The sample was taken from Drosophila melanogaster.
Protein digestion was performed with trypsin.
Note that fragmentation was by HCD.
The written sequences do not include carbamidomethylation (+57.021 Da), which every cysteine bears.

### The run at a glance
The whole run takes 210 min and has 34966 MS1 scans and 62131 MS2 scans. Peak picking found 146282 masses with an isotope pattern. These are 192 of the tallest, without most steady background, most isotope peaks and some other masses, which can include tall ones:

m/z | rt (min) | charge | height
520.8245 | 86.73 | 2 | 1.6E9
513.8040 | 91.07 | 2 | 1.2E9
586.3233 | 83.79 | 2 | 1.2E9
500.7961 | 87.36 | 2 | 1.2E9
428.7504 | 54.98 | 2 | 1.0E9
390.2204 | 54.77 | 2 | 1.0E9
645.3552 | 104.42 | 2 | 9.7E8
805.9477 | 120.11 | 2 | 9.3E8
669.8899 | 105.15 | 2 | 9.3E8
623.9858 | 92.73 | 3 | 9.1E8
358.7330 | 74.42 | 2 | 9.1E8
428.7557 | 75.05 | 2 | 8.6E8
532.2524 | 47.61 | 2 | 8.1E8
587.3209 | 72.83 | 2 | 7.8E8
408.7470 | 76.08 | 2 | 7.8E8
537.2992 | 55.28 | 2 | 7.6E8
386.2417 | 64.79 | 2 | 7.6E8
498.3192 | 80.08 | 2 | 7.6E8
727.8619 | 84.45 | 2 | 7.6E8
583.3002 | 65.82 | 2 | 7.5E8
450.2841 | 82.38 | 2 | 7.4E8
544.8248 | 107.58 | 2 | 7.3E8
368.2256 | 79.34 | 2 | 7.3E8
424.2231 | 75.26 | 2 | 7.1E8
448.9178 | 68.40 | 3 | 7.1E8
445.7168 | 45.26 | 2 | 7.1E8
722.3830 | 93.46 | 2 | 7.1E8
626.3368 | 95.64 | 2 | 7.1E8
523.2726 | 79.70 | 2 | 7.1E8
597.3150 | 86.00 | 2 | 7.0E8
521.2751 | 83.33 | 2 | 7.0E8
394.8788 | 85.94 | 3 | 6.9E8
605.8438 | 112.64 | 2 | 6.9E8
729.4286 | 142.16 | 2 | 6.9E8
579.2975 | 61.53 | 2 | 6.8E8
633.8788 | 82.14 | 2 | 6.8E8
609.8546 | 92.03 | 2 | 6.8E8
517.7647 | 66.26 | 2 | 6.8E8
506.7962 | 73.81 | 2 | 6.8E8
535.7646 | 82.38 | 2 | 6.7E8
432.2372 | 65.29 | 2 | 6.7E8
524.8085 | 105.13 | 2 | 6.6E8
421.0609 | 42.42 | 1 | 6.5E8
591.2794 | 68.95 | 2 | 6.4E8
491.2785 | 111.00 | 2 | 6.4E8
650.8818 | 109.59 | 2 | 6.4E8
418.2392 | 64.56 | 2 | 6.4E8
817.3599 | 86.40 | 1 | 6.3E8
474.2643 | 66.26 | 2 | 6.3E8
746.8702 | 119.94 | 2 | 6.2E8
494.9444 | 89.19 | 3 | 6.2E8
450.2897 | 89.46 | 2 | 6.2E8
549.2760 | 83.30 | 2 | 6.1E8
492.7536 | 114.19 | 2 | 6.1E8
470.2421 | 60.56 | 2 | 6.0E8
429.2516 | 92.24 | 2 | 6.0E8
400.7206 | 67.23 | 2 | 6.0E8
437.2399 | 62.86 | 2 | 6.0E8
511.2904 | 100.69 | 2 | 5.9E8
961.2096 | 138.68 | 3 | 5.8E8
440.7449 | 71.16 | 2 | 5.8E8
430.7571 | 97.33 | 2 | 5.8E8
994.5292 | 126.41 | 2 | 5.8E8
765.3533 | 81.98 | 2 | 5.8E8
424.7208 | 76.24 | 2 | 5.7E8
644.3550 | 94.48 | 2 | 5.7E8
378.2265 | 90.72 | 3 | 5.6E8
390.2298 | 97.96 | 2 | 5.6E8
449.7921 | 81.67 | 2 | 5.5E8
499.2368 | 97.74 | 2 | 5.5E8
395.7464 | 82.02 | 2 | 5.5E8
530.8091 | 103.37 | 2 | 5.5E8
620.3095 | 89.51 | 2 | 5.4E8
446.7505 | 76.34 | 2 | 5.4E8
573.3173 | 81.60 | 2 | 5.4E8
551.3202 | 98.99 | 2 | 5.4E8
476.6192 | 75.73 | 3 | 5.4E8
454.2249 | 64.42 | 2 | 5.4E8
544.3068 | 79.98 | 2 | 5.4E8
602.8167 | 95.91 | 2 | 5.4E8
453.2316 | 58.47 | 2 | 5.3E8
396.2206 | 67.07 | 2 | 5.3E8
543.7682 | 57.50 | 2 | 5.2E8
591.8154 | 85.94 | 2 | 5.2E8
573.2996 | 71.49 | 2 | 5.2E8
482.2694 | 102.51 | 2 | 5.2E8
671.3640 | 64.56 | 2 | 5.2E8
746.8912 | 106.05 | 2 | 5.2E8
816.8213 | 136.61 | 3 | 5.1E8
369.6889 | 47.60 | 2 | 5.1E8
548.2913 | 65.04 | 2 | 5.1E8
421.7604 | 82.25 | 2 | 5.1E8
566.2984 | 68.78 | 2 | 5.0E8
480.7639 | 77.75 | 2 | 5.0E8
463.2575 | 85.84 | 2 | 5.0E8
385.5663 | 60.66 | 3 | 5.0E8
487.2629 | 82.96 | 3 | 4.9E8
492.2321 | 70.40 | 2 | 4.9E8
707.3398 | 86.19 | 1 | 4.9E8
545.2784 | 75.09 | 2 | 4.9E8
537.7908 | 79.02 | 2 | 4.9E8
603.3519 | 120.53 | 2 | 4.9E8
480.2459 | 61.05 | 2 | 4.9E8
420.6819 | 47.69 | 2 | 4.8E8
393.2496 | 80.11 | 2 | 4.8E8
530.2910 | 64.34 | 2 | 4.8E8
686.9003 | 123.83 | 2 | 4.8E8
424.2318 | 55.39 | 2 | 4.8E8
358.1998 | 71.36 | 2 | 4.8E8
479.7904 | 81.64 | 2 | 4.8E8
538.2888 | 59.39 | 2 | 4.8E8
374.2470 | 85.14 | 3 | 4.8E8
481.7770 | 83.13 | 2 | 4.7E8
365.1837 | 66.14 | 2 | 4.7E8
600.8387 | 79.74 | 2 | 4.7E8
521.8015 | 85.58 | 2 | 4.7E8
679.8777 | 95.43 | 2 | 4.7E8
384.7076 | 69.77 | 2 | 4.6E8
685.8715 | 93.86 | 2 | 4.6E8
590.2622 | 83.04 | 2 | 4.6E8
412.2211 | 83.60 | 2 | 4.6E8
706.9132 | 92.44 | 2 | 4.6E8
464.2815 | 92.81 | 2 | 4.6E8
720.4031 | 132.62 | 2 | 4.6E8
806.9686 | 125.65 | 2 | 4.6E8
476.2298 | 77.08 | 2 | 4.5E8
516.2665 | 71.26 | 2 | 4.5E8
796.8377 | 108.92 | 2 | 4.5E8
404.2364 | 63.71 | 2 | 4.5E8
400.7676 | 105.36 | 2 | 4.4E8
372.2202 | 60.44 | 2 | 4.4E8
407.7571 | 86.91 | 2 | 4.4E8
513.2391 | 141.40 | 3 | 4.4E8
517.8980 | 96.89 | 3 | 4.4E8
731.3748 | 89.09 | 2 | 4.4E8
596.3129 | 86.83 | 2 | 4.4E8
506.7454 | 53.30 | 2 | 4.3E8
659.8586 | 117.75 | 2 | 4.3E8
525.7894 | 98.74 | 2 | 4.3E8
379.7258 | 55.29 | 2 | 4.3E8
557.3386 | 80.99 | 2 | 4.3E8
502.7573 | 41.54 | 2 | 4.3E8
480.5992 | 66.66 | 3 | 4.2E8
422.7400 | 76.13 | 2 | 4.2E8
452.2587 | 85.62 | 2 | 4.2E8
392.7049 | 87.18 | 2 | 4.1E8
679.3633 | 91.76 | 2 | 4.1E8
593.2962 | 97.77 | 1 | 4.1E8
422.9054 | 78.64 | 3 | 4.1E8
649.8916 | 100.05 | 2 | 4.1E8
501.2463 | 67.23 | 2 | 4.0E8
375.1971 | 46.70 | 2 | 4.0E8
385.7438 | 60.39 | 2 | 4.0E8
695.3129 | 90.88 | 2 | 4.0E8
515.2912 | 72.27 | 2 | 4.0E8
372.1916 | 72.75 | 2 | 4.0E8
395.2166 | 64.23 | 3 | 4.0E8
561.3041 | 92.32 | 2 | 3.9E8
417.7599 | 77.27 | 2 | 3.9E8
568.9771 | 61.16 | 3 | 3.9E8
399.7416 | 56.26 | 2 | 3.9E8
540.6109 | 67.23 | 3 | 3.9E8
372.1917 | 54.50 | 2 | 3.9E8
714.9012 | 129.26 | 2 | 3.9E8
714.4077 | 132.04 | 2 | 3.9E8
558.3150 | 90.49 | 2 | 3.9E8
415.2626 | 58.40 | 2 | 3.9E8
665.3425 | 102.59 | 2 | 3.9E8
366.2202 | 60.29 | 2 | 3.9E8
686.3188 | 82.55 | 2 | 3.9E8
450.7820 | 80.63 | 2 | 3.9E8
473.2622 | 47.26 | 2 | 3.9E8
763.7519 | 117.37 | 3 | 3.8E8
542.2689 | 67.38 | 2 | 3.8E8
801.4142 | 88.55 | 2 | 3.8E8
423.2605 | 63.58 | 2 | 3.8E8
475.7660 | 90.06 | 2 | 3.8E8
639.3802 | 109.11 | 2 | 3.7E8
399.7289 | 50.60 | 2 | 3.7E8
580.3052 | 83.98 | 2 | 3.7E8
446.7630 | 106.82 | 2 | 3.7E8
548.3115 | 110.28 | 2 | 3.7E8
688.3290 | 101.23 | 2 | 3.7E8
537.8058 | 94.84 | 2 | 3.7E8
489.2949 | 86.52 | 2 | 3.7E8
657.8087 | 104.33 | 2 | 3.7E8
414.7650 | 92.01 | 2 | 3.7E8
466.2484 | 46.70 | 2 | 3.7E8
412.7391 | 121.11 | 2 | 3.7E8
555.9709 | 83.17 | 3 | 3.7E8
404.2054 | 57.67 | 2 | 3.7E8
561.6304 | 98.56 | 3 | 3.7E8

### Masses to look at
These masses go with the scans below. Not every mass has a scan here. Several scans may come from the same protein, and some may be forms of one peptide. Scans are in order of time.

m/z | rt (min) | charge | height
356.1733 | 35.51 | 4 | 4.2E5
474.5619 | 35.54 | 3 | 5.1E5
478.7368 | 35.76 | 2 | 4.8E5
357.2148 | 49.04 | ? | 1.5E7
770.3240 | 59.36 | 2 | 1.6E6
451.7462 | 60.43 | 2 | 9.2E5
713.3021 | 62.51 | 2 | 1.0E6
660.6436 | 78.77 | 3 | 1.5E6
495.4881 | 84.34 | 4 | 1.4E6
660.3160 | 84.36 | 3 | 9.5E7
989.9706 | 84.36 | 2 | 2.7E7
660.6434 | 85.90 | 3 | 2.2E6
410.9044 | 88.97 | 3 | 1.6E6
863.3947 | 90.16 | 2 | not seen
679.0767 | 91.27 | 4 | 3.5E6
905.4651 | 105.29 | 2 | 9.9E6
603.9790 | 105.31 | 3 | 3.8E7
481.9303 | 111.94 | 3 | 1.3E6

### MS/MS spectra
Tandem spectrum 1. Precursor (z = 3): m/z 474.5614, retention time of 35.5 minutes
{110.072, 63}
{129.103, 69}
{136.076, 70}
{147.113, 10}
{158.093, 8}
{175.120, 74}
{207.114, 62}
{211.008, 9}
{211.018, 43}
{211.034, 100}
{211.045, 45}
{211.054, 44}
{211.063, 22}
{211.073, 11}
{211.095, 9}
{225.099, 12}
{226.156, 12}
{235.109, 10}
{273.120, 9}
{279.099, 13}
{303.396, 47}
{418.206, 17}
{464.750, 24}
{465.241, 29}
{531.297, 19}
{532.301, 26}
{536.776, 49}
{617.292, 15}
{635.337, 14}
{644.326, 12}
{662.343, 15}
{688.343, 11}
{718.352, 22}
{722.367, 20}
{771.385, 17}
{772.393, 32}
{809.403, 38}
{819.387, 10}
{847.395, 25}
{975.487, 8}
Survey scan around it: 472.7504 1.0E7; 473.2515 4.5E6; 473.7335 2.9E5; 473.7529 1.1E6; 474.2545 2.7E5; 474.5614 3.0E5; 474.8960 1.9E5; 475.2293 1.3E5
Peak labels: 136.076 -> imm. Y; 158.093 -> y1-NH3; 175.120 -> y1; 207.114 -> a2; 235.109 -> b2; 418.206 -> y3; 536.776 -> y9²⁺; 718.352 -> y6; 847.395 -> y7; 975.487 -> y8
Candidate peptides:
1. AYDPKEGKDNER (prob. 99%)
Source protein: Glutamine synthetase 1, mitochondrial (Gs1, P20477)

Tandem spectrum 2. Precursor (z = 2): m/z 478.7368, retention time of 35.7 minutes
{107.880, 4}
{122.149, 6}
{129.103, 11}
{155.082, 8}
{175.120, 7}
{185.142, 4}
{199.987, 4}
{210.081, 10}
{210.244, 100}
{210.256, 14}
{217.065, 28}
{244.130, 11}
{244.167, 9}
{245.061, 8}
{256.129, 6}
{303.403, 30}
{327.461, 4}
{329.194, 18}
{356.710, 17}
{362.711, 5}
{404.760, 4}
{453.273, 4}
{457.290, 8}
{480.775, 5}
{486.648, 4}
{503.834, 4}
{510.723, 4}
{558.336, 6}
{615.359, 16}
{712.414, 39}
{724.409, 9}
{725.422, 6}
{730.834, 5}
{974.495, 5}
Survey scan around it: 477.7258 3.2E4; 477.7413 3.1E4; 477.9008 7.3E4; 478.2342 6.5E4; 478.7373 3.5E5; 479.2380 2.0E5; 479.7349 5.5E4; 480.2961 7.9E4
Peak labels: -
Candidate peptides: no peptide assigned

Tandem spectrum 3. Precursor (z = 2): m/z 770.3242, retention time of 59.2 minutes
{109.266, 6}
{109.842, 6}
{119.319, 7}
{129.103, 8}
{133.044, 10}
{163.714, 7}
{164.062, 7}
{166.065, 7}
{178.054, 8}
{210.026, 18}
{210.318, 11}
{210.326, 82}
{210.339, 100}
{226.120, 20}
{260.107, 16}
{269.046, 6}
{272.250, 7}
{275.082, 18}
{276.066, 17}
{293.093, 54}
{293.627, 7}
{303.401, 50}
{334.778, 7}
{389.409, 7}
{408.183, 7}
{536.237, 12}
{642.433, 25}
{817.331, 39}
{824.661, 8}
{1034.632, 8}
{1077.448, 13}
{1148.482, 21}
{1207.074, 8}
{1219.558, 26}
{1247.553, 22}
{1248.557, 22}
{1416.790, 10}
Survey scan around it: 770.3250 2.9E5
Peak labels: 133.044 -> imm. C(cam); 275.082 -> y2-H2O; 276.066 -> y2-NH3; 293.093 -> y2; 817.331 -> b7; 1077.448 -> b9; 1148.482 -> b10; 1219.558 -> a11; 1247.553 -> b11; 1248.557 -> b11 isotope
Candidate peptides:
1. RPSSNCDPYAVCN (prob. 90%)
Source protein: Glutamine synthetase 1, mitochondrial (Gs1, P20477)

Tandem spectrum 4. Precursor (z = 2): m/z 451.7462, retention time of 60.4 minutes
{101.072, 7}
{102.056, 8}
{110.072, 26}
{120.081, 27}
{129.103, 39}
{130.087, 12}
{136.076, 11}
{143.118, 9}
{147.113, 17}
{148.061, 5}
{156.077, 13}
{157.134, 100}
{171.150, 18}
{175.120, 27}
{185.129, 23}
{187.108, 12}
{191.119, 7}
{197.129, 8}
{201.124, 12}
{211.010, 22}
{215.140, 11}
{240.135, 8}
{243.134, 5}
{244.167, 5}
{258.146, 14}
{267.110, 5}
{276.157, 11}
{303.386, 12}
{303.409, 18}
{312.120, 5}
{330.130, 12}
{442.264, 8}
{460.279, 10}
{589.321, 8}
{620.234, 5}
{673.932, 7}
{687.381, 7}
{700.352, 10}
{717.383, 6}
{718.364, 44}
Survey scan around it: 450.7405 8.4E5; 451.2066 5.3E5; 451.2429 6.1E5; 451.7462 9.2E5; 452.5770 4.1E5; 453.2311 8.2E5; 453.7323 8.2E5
Peak labels: 102.056 -> imm. E; 129.103 -> y1-H2O; 130.087 -> y1-NH3; 147.113 -> y1; 157.134 -> a2; 185.129 -> b2; 215.140 -> IE-CO internal; 243.134 -> IE internal; 258.146 -> y2-H2O; 276.157 -> y2; 312.120 -> EEA-H2O internal; 330.130 -> EEA internal; 442.264 -> y4-H2O; 460.279 -> y4; 589.321 -> y5; 700.352 -> y6-H2O; 718.364 -> y6
Candidate peptides:
1. AIEEAIEK (prob. 99%)
Source protein: Glutamine synthetase 1, mitochondrial (Gs1, P20477)

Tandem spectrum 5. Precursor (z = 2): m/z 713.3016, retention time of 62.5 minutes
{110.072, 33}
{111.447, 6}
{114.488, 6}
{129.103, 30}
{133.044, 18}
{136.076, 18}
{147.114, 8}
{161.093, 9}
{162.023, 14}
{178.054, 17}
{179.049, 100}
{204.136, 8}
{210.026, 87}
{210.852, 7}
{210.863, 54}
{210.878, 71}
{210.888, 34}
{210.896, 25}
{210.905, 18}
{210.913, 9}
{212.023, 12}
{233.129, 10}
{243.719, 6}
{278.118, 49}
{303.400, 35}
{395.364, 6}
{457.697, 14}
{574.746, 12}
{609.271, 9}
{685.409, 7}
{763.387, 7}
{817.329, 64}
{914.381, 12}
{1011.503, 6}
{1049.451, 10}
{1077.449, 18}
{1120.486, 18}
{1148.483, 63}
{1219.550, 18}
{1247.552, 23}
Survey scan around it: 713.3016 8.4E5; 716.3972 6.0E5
Compared with scan 3, this peptide measures about 114.05 Da lighter. Shared peaks include that scan's b7, b9, b10 and b11. Shifted by that mass: scan 3's y2 to 179.049 (y1 here).
Peak labels: 133.044 -> imm. C(cam); 136.076 -> imm. Y; 179.049 -> y1; 278.118 -> y2; 457.697 -> b8²⁺; 574.746 -> b10²⁺; 609.271 -> y5; 817.329 -> b7; 914.381 -> b8; 1049.451 -> a9; 1077.449 -> b9; 1120.486 -> a10; 1148.483 -> b10; 1219.550 -> a11; 1247.552 -> b11
Candidate peptides:
1. RPSSNCDPYAVC (prob. 90%)
Source protein: Glutamine synthetase 1, mitochondrial (Gs1, P20477)

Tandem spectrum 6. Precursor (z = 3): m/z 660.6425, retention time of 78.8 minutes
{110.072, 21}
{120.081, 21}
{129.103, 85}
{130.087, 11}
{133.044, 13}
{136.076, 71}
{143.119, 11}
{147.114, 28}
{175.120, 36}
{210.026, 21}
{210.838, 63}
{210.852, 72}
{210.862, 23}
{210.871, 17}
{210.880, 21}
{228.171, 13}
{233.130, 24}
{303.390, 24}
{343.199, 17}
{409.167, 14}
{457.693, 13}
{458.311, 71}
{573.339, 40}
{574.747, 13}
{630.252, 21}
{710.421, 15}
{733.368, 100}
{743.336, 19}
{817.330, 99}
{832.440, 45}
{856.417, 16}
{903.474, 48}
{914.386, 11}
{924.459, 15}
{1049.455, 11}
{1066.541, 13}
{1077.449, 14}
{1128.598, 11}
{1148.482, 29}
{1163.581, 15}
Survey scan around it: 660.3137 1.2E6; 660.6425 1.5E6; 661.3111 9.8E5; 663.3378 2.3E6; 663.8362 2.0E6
Relative to scan 3, this peptide measures about 440.27 Da heavier. Recurring here: that scan's b7, b9 and b10. Moved by the same mass: that scan's y2 to 733.368 (y6 here).
Peak labels: 133.044 -> imm. C(cam); 136.076 -> imm. Y; 175.120 -> y1; 409.167 -> b7²⁺; 457.693 -> b8²⁺; 458.311 -> y4; 573.339 -> y5; 574.747 -> b10²⁺; 733.368 -> y6; 817.330 -> b7; 832.440 -> y7; 903.474 -> y8; 914.386 -> b8; 1049.455 -> a9; 1066.541 -> y9; 1077.449 -> b9; 1148.482 -> b10; 1163.581 -> y10
Candidate peptides:
1. RPSSNCDPYAVCN[Deamidated]AIVR (prob. 99%)
Source protein: Glutamine synthetase 1, mitochondrial (Gs1, P20477)

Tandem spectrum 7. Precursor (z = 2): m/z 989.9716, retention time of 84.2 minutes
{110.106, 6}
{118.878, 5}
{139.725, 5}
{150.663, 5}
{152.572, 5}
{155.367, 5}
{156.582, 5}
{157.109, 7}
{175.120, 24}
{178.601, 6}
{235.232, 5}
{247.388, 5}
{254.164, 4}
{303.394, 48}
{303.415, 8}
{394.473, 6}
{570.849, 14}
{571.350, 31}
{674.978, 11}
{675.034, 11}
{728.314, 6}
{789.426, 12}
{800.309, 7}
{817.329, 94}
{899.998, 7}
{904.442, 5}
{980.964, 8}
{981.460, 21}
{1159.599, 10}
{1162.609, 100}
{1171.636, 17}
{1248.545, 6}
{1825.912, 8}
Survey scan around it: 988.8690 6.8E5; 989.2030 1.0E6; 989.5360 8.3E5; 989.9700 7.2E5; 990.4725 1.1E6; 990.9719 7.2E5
Compared with scan 6, the neutral mass is about 0.98 Da lighter. The peaks in common include scan 6's b7 and y1. Moved by the same mass: that scan's y10 to 1162.609.
Peak labels: 157.109 -> y1-H2O; 175.120 -> y1; 254.164 -> b2; 800.309 -> b7-NH3; 817.329 -> b7; 980.964 -> parent-H2O²⁺; 981.460 -> parent-NH3²⁺; 1162.609 -> y10
Candidate peptides:
1. RPSSNCDPYAVCNAIVR (prob. 60%)
Source protein: Glutamine synthetase 1, mitochondrial (Gs1, P20477), if the peptide is right

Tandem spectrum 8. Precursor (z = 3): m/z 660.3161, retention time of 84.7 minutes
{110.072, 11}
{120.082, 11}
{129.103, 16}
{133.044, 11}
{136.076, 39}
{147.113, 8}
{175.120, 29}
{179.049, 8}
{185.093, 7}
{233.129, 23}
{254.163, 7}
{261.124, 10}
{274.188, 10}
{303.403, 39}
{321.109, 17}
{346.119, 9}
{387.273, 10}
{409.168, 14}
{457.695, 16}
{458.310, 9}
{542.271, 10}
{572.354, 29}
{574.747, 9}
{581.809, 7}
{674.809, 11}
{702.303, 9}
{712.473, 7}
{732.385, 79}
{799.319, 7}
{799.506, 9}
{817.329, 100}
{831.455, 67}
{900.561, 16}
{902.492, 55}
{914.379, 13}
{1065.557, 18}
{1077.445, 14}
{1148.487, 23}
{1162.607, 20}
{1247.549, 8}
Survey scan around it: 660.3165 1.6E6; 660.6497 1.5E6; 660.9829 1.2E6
Against scan 6, the neutral mass is about 0.98 Da lighter. Recurring here: that scan's b7²⁺, b8, b8²⁺, b9, b10, b10²⁺, y1 and y4. Moved by the same mass: scan 6's y5 to 572.354, y6 to 732.385, y7 to 831.455, y8 to 902.492, y9 to 1065.557.
Peak labels: 133.044 -> imm. C(cam); 136.076 -> imm. Y; 175.120 -> y1; 185.093 -> PS internal; 233.129 -> PY-CO internal; 254.163 -> b2; 261.124 -> PY internal; 274.188 -> y2; 346.119 -> CNA internal; 387.273 -> y3; 409.168 -> b7²⁺; 457.695 -> b8²⁺; 458.310 -> y4; 542.271 -> b5; 572.354 -> y5; 574.747 -> b10²⁺; 581.809 -> y10²⁺; 702.303 -> b6; 732.385 -> y6; 799.319 -> b7-H2O; 817.329 -> b7; 831.455 -> y7; 902.492 -> y8; 914.379 -> b8; 1065.557 -> y9; 1077.445 -> b9; 1148.487 -> b10; 1162.607 -> y10; 1247.549 -> b11
Candidate peptides:
1. RPSSNCDPYAVCNAIVR (prob. 99%)
Source protein: Glutamine synthetase 1, mitochondrial (Gs1, P20477)

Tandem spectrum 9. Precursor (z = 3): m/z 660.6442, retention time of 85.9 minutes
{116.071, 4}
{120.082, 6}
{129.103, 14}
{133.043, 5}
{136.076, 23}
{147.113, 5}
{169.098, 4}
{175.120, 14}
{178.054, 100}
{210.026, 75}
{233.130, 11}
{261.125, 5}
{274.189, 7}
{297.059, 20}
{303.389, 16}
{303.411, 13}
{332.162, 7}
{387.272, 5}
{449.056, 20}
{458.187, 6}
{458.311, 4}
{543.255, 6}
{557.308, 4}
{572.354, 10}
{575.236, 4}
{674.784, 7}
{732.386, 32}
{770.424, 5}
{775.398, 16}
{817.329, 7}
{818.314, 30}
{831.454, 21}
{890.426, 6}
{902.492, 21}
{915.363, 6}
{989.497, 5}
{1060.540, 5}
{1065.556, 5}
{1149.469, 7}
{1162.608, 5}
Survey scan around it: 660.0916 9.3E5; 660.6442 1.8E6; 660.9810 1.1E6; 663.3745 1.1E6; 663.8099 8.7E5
Compared with scan 8, this peptide measures about 0.98 Da heavier. The peaks in common include that scan's y3, y4, y5, y6, y7, y8, y9 and y10. Moved by the same mass, divided by the ion's charge: scan 8's b5 to 543.255, b7 to 818.314, b8 to 915.363, b8²⁺ to 458.187, b10 to 1149.469.
Peak labels: 133.043 -> imm. C(cam); 136.076 -> imm. Y; 175.120 -> y1; 274.189 -> y2; 332.162 -> PYA internal; 387.272 -> y3; 458.187 -> b8²⁺; 458.311 -> y4; 543.255 -> b5; 572.354 -> y5; 575.236 -> b10²⁺; 732.386 -> y6; 818.314 -> b7; 831.454 -> y7; 902.492 -> y8; 915.363 -> b8; 1065.556 -> y9; 1149.469 -> b10; 1162.608 -> y10
Candidate peptides:
1. RPSSN[Deamidated]CDPYAVCNAIVR (prob. 95%)
Source protein: Glutamine synthetase 1, mitochondrial (Gs1, P20477)

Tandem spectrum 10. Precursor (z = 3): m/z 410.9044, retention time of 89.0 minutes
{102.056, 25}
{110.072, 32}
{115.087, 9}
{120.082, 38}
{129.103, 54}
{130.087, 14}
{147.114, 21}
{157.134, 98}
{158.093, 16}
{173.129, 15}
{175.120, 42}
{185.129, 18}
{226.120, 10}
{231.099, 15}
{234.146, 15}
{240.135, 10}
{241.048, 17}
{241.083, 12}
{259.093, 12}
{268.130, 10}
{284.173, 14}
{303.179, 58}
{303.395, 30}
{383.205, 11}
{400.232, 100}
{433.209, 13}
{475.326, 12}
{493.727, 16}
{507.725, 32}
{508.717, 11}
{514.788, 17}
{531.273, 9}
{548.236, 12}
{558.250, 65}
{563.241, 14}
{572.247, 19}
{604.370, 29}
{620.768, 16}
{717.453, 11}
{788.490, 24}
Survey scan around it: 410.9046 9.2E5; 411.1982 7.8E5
Against scan 4, the neutral mass is about 328.21 Da heavier. Shared peaks include that scan's b2 and y1. Shifted by that mass: scan 4's y2 to 604.370 (y5 here), y4 to 788.490 (y7 here).
Peak labels: 102.056 -> imm. E; 129.103 -> y1-H2O; 130.087 -> y1-NH3; 147.114 -> y1; 157.134 -> a2; 185.129 -> b2; 234.146 -> y2; 475.326 -> y4; 514.788 -> y9-H2O²⁺; 604.370 -> y5; 717.453 -> y6; 788.490 -> y7
Candidate peptides:
1. AIEEAIEKLSK (prob. 99%)
Source protein: Glutamine synthetase 1, mitochondrial (Gs1, P20477)

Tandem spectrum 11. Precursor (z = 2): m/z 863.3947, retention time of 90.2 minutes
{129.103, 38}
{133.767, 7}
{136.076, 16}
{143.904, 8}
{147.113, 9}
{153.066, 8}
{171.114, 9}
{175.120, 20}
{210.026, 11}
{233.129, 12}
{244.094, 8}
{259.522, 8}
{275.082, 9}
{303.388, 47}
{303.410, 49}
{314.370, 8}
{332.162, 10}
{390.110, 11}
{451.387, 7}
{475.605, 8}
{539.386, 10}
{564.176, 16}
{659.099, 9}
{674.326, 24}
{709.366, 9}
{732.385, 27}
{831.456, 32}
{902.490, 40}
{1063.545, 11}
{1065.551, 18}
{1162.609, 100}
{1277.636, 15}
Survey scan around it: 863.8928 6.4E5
Against scan 8, this peptide measures about 253.15 Da lighter. Recurring here: scan 8's y1, y6, y7, y8, y9 and y10. Shifted by that mass: scan 8's b7 to 564.176 (b5 here).
Peak labels: 136.076 -> imm. Y; 171.114 -> AV internal; 175.120 -> y1; 275.082 -> NC internal; 332.162 -> PYA internal; 390.110 -> NCD internal; 564.176 -> b5; 732.385 -> y6; 831.456 -> y7; 902.490 -> y8; 1065.551 -> y9; 1162.609 -> y10; 1277.636 -> y11
Candidate peptides:
1. SSNCDPYAVCNAIVR (prob. 99%)
Source protein: Glutamine synthetase 1, mitochondrial (Gs1, P20477)

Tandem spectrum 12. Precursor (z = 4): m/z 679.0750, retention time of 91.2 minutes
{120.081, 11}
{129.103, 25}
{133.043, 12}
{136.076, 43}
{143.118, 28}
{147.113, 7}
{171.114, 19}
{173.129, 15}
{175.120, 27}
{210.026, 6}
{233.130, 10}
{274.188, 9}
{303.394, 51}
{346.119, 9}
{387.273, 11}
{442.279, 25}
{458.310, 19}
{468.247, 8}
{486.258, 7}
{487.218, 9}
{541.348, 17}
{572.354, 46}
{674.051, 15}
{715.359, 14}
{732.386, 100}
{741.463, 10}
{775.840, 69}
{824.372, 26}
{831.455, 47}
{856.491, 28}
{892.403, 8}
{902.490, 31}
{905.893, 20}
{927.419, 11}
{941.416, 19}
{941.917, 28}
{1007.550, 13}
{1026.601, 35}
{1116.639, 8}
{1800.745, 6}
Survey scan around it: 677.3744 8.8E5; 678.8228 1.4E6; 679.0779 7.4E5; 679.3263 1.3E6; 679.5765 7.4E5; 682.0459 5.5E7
Peak labels: 133.043 -> imm. C(cam); 136.076 -> imm. Y; 143.118 -> AV-CO internal; 171.114 -> AV internal; 175.120 -> y1; 274.188 -> y2; 346.119 -> CNA internal; 387.273 -> y3; 458.310 -> y4; 572.354 -> y5; 715.359 -> y6-NH3; 732.386 -> y6; 775.840 -> b13²⁺; 824.372 -> b14²⁺; 831.455 -> y7; 902.490 -> y8; 905.893 -> b15²⁺; 941.416 -> b16²⁺; 941.917 -> b16²⁺ isotope
Candidate peptides:
1. GYLEDRRPSSNCDPYAVCNAIVR isolated at M+1 (prob. 90%)
Source protein: Glutamine synthetase 1, mitochondrial (Gs1, P20477)

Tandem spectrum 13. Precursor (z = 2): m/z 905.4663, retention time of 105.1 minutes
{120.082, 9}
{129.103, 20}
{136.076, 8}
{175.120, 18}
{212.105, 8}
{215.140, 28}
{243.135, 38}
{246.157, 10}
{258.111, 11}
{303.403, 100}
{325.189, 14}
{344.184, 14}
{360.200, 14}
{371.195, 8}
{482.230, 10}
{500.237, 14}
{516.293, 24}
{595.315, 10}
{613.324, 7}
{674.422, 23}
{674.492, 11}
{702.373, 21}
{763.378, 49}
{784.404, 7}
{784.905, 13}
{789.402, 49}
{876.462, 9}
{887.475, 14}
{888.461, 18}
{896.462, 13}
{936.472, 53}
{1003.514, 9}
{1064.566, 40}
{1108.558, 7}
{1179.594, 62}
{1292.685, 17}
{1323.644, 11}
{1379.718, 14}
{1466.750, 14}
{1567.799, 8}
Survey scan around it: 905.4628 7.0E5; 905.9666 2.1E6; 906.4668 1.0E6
Peak labels: 120.082 -> imm. F; 175.120 -> y1; 215.140 -> a2; 243.135 -> b2; 344.184 -> b3; 360.200 -> y3; 500.237 -> b5-H2O; 516.293 -> y5; 613.324 -> b6-H2O; 702.373 -> y6; 784.404 -> y14²⁺; 784.905 -> y14²⁺ isotope; 789.402 -> y7; 896.462 -> parent-H2O²⁺; 936.472 -> y8; 1003.514 -> b9-H2O; 1064.566 -> y9; 1108.558 -> b10; 1179.594 -> y10; 1292.685 -> y11; 1379.718 -> y12; 1466.750 -> y13; 1567.799 -> y14
Candidate peptides:
1. LETSSIDKFSWGVANR (prob. 99%)
Source protein: Glutamine synthetase 1, mitochondrial (Gs1, P20477)

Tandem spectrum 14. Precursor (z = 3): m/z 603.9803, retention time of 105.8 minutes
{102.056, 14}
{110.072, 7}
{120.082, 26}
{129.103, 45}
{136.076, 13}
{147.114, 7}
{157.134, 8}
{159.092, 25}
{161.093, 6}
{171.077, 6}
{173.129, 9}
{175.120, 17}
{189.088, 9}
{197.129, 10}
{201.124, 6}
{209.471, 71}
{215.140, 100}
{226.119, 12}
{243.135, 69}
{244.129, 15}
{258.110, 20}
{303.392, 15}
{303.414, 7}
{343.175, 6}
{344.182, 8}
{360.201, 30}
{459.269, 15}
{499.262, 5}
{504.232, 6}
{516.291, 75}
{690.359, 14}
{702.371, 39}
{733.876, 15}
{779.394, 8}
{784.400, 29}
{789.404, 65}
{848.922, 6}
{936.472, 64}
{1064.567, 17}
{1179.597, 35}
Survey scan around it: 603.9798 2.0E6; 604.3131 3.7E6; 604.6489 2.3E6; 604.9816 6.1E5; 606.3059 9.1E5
The same neutral mass as scan 13, in a different charge state. The peaks in common include scan 13's y3, y5, y6, y7, y8, y9, y10 and y14²⁺.
Peak labels: 102.056 -> imm. E; 120.082 -> imm. F; 159.092 -> imm. W; 161.093 -> TS-CO internal; 171.077 -> TS-H2O internal; 173.129 -> SI-CO internal; 175.120 -> y1; 189.088 -> TS internal; 201.124 -> SI internal; 215.140 -> a2; 243.135 -> b2; 244.129 -> DK internal; 343.175 -> y3-NH3; 344.182 -> b3; 360.201 -> y3; 459.269 -> y4; 499.262 -> y5-NH3; 516.291 -> y5; 690.359 -> y12²⁺; 702.371 -> y6; 733.876 -> y13²⁺; 784.400 -> y14²⁺; 789.404 -> y7; 848.922 -> y15²⁺; 936.472 -> y8; 1064.567 -> y9; 1179.597 -> y10
Candidate peptides:
1. LETSSIDKFSWGVANR (prob. 99%)
Source protein: Glutamine synthetase 1, mitochondrial (Gs1, P20477)

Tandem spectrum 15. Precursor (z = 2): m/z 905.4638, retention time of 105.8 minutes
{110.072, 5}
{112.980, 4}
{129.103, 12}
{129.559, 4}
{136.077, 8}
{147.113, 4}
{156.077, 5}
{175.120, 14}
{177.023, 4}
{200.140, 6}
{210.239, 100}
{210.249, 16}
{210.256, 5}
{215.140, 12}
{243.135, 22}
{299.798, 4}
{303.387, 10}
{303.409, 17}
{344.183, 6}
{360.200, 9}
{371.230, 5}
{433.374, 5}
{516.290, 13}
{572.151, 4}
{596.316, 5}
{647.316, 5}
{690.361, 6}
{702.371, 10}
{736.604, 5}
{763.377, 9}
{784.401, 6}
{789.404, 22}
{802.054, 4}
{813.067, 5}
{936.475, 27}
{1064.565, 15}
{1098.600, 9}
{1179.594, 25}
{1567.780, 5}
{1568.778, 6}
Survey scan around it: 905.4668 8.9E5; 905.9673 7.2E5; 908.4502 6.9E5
Same precursor as scan 13. Recurring here: scan 13's y5, y6, y7, y8, y9, y10, y14 and y14²⁺.
Peak labels: 175.120 -> y1; 215.140 -> a2; 243.135 -> b2; 344.183 -> b3; 360.200 -> y3; 516.290 -> y5; 690.361 -> y12²⁺; 702.371 -> y6; 784.401 -> y14²⁺; 789.404 -> y7; 936.475 -> y8; 1064.565 -> y9; 1179.594 -> y10; 1567.780 -> y14; 1568.778 -> y14 isotope
Candidate peptides:
1. LETSSIDKFSWGVANR (prob. 99%)
Source protein: Glutamine synthetase 1, mitochondrial (Gs1, P20477)

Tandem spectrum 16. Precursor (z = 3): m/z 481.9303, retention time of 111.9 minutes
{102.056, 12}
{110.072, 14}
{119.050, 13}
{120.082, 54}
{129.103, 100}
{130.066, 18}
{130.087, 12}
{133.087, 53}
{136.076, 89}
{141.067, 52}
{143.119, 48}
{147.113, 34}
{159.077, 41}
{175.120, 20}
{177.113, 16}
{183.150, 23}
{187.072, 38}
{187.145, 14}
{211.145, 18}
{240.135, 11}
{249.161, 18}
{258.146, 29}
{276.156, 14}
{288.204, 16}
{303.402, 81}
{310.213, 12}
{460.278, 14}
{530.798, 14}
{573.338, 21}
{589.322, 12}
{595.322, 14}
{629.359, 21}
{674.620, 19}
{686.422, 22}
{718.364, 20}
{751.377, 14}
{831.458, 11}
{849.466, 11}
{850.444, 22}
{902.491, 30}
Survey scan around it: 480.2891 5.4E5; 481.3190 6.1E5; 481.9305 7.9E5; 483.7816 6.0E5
Against scan 4, the neutral mass is about 541.29 Da heavier. The peaks in common include that scan's y1, y2, y4, y5 and y6.
Peak labels: 102.056 -> imm. E; 129.103 -> y1-H2O; 130.087 -> y1-NH3; 147.113 -> y1; 159.077 -> a2; 187.072 -> b2; 258.146 -> y2-H2O; 276.156 -> y2; 460.278 -> y4; 589.322 -> y5; 595.322 -> b7-H2O; 629.359 -> y12²⁺; 718.364 -> y6; 902.491 -> y8
Candidate peptides:
1. ADGGIKAIEEAIEK (prob. 99%)
Source protein: Glutamine synthetase 1, mitochondrial (Gs1, P20477)

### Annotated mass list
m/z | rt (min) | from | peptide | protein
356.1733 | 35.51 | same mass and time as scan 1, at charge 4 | AYDPKEGKDNER | Gs1
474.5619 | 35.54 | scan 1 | AYDPKEGKDNER | Gs1
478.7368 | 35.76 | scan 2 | unknown | -
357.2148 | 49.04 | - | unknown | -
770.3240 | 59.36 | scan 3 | RPSSNCDPYAVCN | Gs1
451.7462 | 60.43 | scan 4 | AIEEAIEK | Gs1
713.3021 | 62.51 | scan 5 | RPSSNCDPYAVC | Gs1
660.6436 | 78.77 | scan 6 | RPSSNCDPYAVCN[Deamidated]AIVR | Gs1
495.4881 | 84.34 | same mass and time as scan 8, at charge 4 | RPSSNCDPYAVCNAIVR | Gs1
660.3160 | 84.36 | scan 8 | RPSSNCDPYAVCNAIVR | Gs1
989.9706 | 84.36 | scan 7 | RPSSNCDPYAVCNAIVR (uncertain) | Gs1, if the peptide is right
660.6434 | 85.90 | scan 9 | RPSSN[Deamidated]CDPYAVCNAIVR | Gs1
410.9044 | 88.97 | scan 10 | AIEEAIEKLSK | Gs1
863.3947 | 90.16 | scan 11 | SSNCDPYAVCNAIVR | Gs1
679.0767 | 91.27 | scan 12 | GYLEDRRPSSNCDPYAVCNAIVR isolated at M+1 | Gs1
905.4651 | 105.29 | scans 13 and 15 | LETSSIDKFSWGVANR | Gs1
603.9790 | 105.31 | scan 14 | LETSSIDKFSWGVANR | Gs1
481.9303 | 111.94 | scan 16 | ADGGIKAIEEAIEK | Gs1

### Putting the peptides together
- Scans 1, 3, 4, 5, 6, 8, 9, 10, 11, 12, 13, 14, 15 and 16: 10 peptides of Glutamine synthetase 1, mitochondrial (Gs1, P20477). These scans cover residues 299-315, 323-334, 340-355 and 371-393 of its 399 residues. Scan 7 may belong here too.